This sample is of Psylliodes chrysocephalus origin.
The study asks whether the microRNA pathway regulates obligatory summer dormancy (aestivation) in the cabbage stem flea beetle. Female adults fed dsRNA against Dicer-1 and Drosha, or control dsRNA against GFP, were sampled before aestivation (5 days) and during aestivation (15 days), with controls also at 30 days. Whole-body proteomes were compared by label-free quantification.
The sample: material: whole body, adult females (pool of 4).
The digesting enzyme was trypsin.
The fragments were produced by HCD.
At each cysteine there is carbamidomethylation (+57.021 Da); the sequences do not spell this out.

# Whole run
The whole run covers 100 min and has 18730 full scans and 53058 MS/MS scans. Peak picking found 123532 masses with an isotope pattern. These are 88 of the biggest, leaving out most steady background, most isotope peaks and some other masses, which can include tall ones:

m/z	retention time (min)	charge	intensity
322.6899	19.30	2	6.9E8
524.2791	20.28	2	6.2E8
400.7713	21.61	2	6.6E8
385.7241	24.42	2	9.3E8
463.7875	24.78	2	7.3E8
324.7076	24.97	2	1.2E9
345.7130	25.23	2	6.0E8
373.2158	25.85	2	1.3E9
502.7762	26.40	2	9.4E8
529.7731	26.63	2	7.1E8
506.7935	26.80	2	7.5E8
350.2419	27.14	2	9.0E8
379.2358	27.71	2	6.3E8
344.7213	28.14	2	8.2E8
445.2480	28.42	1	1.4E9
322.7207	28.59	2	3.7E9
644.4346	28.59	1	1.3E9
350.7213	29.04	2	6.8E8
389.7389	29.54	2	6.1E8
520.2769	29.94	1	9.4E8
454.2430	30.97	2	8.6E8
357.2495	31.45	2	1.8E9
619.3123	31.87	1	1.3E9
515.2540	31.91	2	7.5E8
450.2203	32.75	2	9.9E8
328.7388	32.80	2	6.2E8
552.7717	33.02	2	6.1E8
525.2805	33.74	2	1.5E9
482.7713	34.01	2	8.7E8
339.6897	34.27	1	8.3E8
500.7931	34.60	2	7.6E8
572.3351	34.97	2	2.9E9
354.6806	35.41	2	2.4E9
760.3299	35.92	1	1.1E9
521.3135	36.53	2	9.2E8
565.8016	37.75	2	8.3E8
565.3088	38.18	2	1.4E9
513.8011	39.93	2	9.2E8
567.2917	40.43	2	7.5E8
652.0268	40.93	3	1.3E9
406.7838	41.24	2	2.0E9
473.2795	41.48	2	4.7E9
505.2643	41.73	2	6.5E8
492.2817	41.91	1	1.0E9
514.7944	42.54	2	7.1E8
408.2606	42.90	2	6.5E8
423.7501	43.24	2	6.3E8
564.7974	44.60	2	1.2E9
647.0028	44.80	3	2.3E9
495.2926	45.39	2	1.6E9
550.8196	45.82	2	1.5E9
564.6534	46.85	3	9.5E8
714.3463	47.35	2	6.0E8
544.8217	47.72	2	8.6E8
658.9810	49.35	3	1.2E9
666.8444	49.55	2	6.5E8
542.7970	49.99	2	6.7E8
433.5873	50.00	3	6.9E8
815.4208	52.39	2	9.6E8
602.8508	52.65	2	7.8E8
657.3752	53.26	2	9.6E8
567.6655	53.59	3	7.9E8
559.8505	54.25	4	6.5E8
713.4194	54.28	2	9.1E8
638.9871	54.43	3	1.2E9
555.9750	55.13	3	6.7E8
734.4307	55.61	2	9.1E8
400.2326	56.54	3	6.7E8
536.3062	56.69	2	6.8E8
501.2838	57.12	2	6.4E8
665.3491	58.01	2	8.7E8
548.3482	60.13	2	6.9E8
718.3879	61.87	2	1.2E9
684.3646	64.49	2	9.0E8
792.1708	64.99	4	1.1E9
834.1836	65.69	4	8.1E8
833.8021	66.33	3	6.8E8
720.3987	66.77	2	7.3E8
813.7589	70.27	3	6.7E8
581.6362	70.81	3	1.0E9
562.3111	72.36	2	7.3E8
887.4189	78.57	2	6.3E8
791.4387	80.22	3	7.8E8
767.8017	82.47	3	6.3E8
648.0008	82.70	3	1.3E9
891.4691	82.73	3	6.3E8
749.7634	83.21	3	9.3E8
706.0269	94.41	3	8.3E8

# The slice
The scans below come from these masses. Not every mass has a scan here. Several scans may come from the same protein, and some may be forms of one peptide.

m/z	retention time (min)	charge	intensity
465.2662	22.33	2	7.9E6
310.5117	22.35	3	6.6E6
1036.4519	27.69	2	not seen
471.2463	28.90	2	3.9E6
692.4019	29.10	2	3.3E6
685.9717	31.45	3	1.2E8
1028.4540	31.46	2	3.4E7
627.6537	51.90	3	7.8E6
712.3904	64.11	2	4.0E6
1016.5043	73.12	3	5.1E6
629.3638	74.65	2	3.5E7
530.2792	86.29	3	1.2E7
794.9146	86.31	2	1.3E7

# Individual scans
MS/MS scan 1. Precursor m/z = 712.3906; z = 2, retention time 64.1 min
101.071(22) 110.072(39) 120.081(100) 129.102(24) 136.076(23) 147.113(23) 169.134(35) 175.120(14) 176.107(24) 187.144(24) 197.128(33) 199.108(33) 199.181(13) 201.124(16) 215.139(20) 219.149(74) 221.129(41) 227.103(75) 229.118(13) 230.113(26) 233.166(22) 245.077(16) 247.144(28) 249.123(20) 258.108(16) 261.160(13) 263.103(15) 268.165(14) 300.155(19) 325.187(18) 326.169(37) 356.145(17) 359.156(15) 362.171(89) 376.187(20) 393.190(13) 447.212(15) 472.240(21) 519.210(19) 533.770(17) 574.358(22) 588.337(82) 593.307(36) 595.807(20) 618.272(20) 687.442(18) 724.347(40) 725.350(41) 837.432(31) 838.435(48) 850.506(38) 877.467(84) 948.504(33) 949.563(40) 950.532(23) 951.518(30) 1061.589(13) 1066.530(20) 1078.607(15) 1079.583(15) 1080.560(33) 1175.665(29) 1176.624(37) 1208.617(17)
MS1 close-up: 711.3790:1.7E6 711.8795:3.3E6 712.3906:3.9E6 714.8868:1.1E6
Peak annotations: 101.071 Q immonium, 120.081 F immonium, 129.102 y1-H2O, 136.076 Y immonium, 147.113 y1, 221.129 a2, 249.123 b2, 326.169 int. PEV, 574.358 y5, 588.337 y10²⁺, 687.442 y6, 850.506 y7, 949.563 y8, 1061.589 y9-NH3, 1078.607 y9, 1175.665 y10
Suggested sequence: FTPEVYLSVLQK - 90%
Likely also present: LTQELLMSLSMR (2+), giving 175.120 y1, 215.139 b2, 393.190 y3, 472.240 b4, 593.307 y5, 724.347 y6, 837.432 y7

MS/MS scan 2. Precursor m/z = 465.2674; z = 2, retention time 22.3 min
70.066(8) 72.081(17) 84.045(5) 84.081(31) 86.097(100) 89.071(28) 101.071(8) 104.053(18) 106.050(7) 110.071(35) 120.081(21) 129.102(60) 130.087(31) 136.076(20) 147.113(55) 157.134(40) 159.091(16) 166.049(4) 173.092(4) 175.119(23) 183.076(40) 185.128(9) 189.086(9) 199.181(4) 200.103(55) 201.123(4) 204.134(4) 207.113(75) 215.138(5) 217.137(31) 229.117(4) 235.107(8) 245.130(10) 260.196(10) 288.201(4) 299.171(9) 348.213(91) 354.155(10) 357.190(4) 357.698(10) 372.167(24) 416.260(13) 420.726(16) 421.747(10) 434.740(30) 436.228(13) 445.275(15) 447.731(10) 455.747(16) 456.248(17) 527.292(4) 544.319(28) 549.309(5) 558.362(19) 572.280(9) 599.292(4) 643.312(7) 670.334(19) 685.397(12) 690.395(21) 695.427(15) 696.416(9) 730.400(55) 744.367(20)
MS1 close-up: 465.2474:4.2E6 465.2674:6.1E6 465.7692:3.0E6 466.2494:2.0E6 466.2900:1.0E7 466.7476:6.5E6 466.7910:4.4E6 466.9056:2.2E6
Peak annotations: 84.081 K-NH3 immonium, 86.097 L/I immonium, 110.071 H immonium, 120.081 F immonium, 129.102 y1-H2O, 130.087 y1-NH3, 147.113 y1, 157.134 int. AI-CO, 185.128 int. AI, 207.113 a2, 235.107 b2, 260.196 y2, 299.171 int. INA, 348.213 y6²⁺, 354.155 b3-H2O, 372.167 b3, 421.747 y7²⁺, 436.228 int. HINA, 445.275 y4, 558.362 y5, 599.292 b5, 670.334 b6, 695.427 y6
Suggested sequence: SFHINAIK - 90%

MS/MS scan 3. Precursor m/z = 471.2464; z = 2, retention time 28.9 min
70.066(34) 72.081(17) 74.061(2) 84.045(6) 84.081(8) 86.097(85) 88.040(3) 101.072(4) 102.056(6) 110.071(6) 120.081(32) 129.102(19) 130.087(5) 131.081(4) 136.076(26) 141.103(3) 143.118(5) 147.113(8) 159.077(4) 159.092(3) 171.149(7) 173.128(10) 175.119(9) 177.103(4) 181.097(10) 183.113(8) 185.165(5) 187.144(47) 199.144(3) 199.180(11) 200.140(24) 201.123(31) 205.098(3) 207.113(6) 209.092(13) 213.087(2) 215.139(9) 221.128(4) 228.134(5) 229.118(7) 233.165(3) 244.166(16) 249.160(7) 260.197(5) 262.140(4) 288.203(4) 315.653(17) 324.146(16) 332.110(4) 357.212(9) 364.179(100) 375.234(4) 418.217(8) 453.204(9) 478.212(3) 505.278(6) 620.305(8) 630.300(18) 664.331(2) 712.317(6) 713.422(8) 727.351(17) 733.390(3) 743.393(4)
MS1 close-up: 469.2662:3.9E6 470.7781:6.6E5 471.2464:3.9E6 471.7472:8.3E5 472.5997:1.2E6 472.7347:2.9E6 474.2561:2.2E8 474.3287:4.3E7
Peak annotations: 70.066 P immonium, 74.061 a1, 86.097 L/I immonium, 88.040 D immonium, 159.092 W immonium, 175.119 y1, 187.144 a2, 213.087 int. PD, 215.139 b2, 315.653 y5²⁺, 364.179 y6²⁺, 418.217 y3, 630.300 y5, 727.351 y6
Suggested sequence: TLPPDWGR - 85% / another sequence or form - 15%

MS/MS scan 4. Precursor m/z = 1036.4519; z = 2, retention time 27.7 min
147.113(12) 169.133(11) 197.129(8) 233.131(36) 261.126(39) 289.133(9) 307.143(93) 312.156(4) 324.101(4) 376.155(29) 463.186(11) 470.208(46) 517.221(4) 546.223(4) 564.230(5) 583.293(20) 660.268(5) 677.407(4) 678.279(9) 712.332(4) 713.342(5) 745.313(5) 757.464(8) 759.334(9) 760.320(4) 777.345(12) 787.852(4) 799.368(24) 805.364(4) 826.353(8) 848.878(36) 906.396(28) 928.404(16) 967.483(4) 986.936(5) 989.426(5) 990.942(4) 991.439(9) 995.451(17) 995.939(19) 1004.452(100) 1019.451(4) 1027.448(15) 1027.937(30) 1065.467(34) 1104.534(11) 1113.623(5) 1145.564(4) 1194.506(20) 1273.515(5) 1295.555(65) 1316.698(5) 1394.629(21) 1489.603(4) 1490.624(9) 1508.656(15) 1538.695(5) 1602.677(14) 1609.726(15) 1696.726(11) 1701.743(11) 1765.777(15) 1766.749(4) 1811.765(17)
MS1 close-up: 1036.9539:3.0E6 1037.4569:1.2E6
Peak annotations: 147.113 y1, 197.129 b2-CH4SO, 233.131 a2, 261.126 b2, 289.133 y2-H2O, 307.143 y2, 312.156 b3-CH4SO, 324.101 int. YC, 376.155 b3, 463.186 b4, 470.208 y3, 546.223 b5-H2O, 564.230 b5, 583.293 y4, 660.268 b6-H2O, 678.279 b6, 712.332 y5, 713.342 b7-CH4SO, 745.313 b13²⁺, 759.334 b7-H2O, 760.320 b7-NH3, 777.345 b7, 799.368 y6, 805.364 y13²⁺, 848.878 y14²⁺, 906.396 y15²⁺, 928.404 y7, 989.426 b9-H2O, 1004.452 parent-CH4SO²⁺, 1027.448 parent-H2O²⁺, 1027.937 parent-NH3²⁺, 1065.467 y8, 1194.506 y9, 1273.515 b11, 1295.555 y10, 1394.629 y11, 1489.603 b13, 1508.656 y12, 1538.695 b14-CH4SO, 1602.677 b14, 1609.726 y13, 1696.726 y14, 1765.777 b15, 1811.765 y15
Suggested sequence: M(+15.99)LDSTNVTEHESELYCK - 99%

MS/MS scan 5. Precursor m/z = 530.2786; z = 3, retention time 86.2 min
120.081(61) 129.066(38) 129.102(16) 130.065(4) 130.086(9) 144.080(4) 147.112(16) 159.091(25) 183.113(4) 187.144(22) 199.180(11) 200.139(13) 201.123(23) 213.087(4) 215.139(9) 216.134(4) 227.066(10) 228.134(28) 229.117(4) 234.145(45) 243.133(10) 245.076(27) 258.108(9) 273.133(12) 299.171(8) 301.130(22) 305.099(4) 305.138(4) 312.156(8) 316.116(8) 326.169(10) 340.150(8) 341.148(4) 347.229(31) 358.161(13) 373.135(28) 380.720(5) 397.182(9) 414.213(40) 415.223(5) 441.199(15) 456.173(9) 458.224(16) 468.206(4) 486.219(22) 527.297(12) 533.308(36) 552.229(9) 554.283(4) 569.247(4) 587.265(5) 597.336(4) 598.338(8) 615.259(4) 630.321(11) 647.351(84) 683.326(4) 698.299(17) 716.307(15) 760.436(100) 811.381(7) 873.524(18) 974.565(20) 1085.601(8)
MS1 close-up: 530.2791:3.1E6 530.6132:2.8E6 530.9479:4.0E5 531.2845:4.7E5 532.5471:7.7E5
Peak annotations: 129.066 b2, 129.102 y1-H2O, 130.086 y1-NH3, 147.112 y1, 159.091 W immonium, 183.113 int. LS-H2O, 187.144 int. TL-CO, 200.139 int. LN-CO, 201.123 int. LS, 215.139 int. TL, 216.134 y2-H2O, 227.066 int. ED-H2O, 228.134 int. LN, 229.117 int. DI, 234.145 y2, 243.133 int. IE, 245.076 int. ED, 258.108 b3, 273.133 int. NW-CO, 301.130 int. NW, 316.116 int. AED, 340.150 int. EDI-H2O, 347.229 y3, 358.161 int. EDI, 373.135 b4, 380.720 y6²⁺, 414.213 int. LNW, 458.224 a5, 468.206 b5-H2O, 486.219 b5, 527.297 int. LLNW, 533.308 y4, 587.265 a6, 615.259 b6, 630.321 y5-NH3, 647.351 y5, 698.299 b7-H2O, 716.307 b7, 760.436 y6, 811.381 b8-H2O, 873.524 y7, 974.565 y8, 1085.601 y9-H2O
Suggested sequence: GAEDIETLLNWLSK - 99%

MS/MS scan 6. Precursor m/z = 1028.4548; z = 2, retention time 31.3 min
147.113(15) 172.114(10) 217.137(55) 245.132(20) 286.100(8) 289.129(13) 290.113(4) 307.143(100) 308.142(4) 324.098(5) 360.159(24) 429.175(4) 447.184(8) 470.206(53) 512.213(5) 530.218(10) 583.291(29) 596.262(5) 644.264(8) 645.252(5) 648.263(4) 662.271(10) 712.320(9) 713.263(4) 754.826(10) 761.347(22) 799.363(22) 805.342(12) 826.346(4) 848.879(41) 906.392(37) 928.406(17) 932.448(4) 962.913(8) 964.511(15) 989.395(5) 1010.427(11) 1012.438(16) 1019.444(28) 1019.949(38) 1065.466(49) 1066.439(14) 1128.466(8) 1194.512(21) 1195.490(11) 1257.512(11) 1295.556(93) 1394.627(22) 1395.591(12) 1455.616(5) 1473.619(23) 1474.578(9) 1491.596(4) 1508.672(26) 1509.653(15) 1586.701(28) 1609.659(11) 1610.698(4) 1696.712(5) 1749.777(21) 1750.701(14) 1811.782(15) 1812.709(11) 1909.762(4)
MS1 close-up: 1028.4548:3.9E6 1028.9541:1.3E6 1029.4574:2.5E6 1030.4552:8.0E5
Compared with scan 4, this peptide measures about 15.99 Da lighter. The peaks in common include scan 4's y8, y9, y10, y11, y12, y14²⁺, y15 and y15²⁺. Moved by the same mass: scan 4's b2 to 245.132, b3 to 360.159, b4 to 447.184, b7 to 761.347, b13 to 1473.619.
Peak annotations: 147.113 y1, 217.137 a2, 245.132 b2, 290.113 y2-NH3, 307.143 y2, 360.159 b3, 429.175 b4-H2O, 447.184 b4, 470.206 y3, 583.291 y4, 644.264 b6-H2O, 645.252 b6-NH3, 761.347 b7, 799.363 y6, 848.879 y14²⁺, 906.392 y15²⁺, 928.406 y7, 1019.444 parent-H2O²⁺, 1019.949 parent-NH3²⁺, 1065.466 y8, 1194.512 y9, 1295.556 y10, 1394.627 y11, 1455.616 b13-H2O, 1473.619 b13, 1508.672 y12, 1586.701 b14, 1749.777 b15, 1811.782 y15
Suggested sequence: MLDSTNVTEHESELYCK - 99%

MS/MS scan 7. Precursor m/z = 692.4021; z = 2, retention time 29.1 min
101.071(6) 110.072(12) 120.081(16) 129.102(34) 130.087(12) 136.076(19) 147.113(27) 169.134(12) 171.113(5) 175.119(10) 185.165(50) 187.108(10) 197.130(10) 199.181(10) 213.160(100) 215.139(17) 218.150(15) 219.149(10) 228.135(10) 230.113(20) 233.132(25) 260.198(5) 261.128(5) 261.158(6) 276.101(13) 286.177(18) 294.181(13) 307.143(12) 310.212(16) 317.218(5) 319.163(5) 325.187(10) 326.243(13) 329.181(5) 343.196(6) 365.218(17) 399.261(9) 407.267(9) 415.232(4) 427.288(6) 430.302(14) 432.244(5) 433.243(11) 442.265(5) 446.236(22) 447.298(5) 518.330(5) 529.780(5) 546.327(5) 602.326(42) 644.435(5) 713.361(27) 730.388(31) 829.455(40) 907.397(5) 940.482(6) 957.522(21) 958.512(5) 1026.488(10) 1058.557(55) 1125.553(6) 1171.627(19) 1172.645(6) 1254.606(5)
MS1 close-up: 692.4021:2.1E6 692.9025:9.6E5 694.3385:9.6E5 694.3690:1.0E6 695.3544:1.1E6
Peak annotations: 101.071 Q immonium, 129.102 y1-H2O, 130.087 y1-NH3, 147.113 y1, 185.165 a2, 197.130 int. IT-H2O, 213.160 b2, 215.139 int. IT, 218.150 y2, 228.135 int. QV, 230.113 int. TQ, 325.187 int. ITQ-H2O, 326.243 b3, 329.181 int. TQV, 343.196 int. ITQ, 415.232 y8²⁺, 427.288 b4, 442.265 int. ITQV, 446.236 y4, 529.780 y10²⁺, 602.326 y6, 713.361 y7-NH3, 730.388 y7, 829.455 y8, 940.482 y9-NH3, 957.522 y9, 1058.557 y10
Suggested sequence: VLITQVQGVNNAK - 99%

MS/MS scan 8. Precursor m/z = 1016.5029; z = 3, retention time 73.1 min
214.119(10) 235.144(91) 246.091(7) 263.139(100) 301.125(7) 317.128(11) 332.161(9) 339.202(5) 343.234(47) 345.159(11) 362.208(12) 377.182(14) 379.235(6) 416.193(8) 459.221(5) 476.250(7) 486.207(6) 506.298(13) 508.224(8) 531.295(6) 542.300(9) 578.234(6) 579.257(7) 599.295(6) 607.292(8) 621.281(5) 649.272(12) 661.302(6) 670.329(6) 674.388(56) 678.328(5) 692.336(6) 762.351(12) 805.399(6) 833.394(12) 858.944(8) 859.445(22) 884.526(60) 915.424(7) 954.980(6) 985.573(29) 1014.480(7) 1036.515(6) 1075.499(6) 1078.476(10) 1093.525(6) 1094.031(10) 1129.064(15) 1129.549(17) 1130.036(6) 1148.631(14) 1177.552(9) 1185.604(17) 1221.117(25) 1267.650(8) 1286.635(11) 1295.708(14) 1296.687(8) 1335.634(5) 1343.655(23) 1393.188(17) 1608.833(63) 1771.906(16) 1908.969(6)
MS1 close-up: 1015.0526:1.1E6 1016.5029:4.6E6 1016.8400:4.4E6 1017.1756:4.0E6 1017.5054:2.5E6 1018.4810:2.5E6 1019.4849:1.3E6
Peak annotations: 214.119 int. VN, 235.144 a2, 246.091 int. NM, 263.139 b2, 317.128 int. NMA, 332.161 int. PAY, 343.234 y3, 345.159 int. VNM, 362.208 b3, 377.182 int. YVN, 379.235 int. PLPA, 416.193 int. VNMA, 459.221 b4-NH3, 476.250 b4, 486.207 int. ANYH, 506.298 y4, 508.224 int. YVNM, 542.300 int. PLPAY, 578.234 int. NYHY, 607.292 b5, 661.302 b6-NH3, 674.388 y6, 678.328 b6, 884.526 y8, 954.980 y16²⁺, 985.573 y9, 1036.515 y17²⁺, 1129.064 y19²⁺, 1148.631 y10, 1185.604 y20²⁺, 1221.117 y21²⁺, 1286.635 y22²⁺, 1295.708 y11, 1343.655 y23²⁺, 1393.188 y24²⁺, 1608.833 y14, 1771.906 y15, 1908.969 y16
Suggested sequence: VYVNMALANYHYPTDFYTPLPAYPVK - 99%

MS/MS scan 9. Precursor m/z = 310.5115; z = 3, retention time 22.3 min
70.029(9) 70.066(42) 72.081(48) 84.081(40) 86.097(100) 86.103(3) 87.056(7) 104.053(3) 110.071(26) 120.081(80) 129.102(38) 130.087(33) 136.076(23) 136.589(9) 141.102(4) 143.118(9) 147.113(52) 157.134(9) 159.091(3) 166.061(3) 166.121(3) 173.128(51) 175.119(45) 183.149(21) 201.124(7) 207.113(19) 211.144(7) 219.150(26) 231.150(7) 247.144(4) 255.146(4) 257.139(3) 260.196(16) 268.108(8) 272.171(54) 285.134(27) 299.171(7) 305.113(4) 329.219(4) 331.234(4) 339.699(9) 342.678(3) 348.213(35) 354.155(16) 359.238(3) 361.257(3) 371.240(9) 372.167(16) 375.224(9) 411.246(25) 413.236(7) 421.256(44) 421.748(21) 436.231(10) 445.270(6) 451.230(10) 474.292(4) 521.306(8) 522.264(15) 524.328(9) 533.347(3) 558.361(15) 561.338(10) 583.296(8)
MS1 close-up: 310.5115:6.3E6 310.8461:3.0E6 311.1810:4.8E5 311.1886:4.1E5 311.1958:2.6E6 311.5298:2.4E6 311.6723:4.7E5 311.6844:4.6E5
The same neutral mass as scan 2, in a different charge state and at about the same time. Recurring here: that scan's b3, y1, y2, y5, y6²⁺ and y7²⁺.
Peak annotations: 84.081 K-NH3 immonium, 86.097 L/I immonium, 87.056 N immonium, 110.071 H immonium, 120.081 F immonium, 129.102 y1-H2O, 130.087 y1-NH3, 147.113 y1, 166.121 y3²⁺, 207.113 a2, 260.196 y2, 299.171 int. INA, 331.234 y3, 339.699 y6-NH3²⁺, 348.213 y6²⁺, 354.155 b3-H2O, 372.167 b3, 413.236 y7-NH3²⁺, 421.748 y7²⁺, 436.231 int. HINA, 558.361 y5
Suggested sequence: SFHINAIK - 99%

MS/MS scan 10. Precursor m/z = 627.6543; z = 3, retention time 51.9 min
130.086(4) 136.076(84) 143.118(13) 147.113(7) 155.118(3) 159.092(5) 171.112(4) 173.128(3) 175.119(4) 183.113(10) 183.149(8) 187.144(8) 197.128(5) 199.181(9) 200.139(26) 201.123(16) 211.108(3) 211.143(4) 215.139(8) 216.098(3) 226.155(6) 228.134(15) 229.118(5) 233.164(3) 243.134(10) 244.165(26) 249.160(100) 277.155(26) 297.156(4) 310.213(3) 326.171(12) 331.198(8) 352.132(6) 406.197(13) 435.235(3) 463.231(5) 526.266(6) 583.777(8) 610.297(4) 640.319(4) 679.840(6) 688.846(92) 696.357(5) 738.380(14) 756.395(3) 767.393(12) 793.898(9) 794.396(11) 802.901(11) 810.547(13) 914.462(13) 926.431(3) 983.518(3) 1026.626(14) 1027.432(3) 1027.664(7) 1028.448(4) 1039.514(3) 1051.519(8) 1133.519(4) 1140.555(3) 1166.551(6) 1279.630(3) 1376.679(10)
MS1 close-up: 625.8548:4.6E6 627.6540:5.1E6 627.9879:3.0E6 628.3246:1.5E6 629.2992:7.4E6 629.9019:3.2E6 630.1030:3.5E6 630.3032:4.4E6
Peak annotations: 130.086 y1-NH3, 136.076 Y immonium, 147.113 y1, 183.149 int. PL-CO, 197.128 int. VP, 201.123 int. EV-CO, 211.108 int. EV-H2O, 211.143 int. PL, 215.139 int. IE-CO, 226.155 y2-H2O, 229.118 int. EV, 243.134 int. IE, 244.165 y2, 249.160 a2, 277.155 b2, 310.213 int. VPL, 326.171 int. EVP, 331.198 y3, 406.197 b3, 463.231 int. PLDH, 526.266 y9²⁺, 583.777 y10²⁺, 610.297 int. PLDHF, 640.319 y11²⁺, 679.840 y12-H2O²⁺, 688.846 y12²⁺, 696.357 y6, 738.380 y13²⁺, 767.393 y7, 793.898 y14-H2O²⁺, 794.396 y14-NH3²⁺, 802.901 y14²⁺, 914.462 y8, 1051.519 y9, 1166.551 y10, 1279.630 y11, 1376.679 y12
Suggested sequence: YIEVPLDHFATYTSPK - 99%

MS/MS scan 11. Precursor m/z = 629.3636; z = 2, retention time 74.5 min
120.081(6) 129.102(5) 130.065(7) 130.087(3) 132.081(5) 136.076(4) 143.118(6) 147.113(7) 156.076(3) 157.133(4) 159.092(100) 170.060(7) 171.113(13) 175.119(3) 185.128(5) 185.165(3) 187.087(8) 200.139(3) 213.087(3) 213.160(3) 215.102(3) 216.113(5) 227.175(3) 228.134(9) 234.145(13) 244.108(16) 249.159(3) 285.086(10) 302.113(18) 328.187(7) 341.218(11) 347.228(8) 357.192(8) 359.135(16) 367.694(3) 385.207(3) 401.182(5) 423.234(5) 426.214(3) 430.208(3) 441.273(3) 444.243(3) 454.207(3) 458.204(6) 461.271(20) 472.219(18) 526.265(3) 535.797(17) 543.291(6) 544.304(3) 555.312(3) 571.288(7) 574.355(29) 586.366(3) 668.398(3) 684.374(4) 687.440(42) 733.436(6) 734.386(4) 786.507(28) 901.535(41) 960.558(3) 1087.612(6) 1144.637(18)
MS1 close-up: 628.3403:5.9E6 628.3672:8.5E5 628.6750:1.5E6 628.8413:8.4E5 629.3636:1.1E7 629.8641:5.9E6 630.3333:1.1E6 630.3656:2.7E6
Peak annotations: 129.102 y1-H2O, 130.087 y1-NH3, 143.118 a2, 147.113 y1, 159.092 W immonium, 171.113 b2, 185.165 int. VI-CO, 200.139 int. IN-CO, 213.160 int. VI, 215.102 int. DV, 216.113 int. GW-CO, 227.175 int. II, 228.134 int. IN, 234.145 y2, 244.108 int. GW, 302.113 int. WD, 328.187 int. DVI, 341.218 int. IIN, 347.228 y3, 357.192 b3, 359.135 int. GWD, 401.182 int. WDV, 441.273 int. DVII, 444.243 y4-NH3, 454.207 b4-H2O, 458.204 int. GWDV, 461.271 y4, 472.219 b4, 535.797 y9-NH3²⁺, 543.291 a5, 571.288 b5, 574.355 y5, 684.374 b6, 687.440 y6, 786.507 y7, 901.535 y8, 1087.612 y9, 1144.637 y10
Suggested sequence: LGWDVIINLSK - 99%

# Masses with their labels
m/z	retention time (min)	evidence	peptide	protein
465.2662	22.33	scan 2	SFHINAIK	Lysosomal Pro-X carboxypeptidase (A0A9P0CNG3)
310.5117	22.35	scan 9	SFHINAIK	Lysosomal Pro-X carboxypeptidase (A0A9P0CNG3)
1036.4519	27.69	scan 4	M(+15.99)LDSTNVTEHESELYCK	LIM zinc-binding domain-containing protein (A0A9P0CQ77)
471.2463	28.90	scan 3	TLPPDWGR	Lysosomal Pro-X carboxypeptidase (A0A9P0CNG3)
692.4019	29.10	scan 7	VLITQVQGVNNAK	Luciferin 4-monooxygenase (A0A9P0GF39)
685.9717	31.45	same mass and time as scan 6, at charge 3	MLDSTNVTEHESELYCK	LIM zinc-binding domain-containing protein (A0A9P0CQ77)
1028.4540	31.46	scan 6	MLDSTNVTEHESELYCK	LIM zinc-binding domain-containing protein (A0A9P0CQ77)
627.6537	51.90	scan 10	YIEVPLDHFATYTSPK	Lysosomal Pro-X carboxypeptidase (A0A9P0CNG3)
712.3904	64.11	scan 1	FTPEVYLSVLQK	Luciferin 4-monooxygenase (A0A9P0GF39)
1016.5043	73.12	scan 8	VYVNMALANYHYPTDFYTPLPAYPVK	Lysosomal Pro-X carboxypeptidase (A0A9P0CNG3)
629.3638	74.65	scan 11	LGWDVIINLSK	Lysosomal Pro-X carboxypeptidase (A0A9P0CNG3)
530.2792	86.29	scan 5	GAEDIETLLNWLSK	Lysosomal Pro-X carboxypeptidase (A0A9P0CNG3)
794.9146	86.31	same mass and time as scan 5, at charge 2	GAEDIETLLNWLSK	Lysosomal Pro-X carboxypeptidase (A0A9P0CNG3)

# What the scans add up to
- Scans 1 and 7: 2 peptides of Luciferin 4-monooxygenase (PSYICH_LOCUS9626, A0A9P0GF39). These scans cover residues 155-167 and 300-311 of its 582 residues.
- Scans 2, 3, 5, 8, 9, 10 and 11: 6 peptides of Lysosomal Pro-X carboxypeptidase (PSYICH_LOCUS4992, A0A9P0CNG3). These scans cover residues 35-50, 227-237, 257-296, 390-397 and 464-471 of its 477 residues.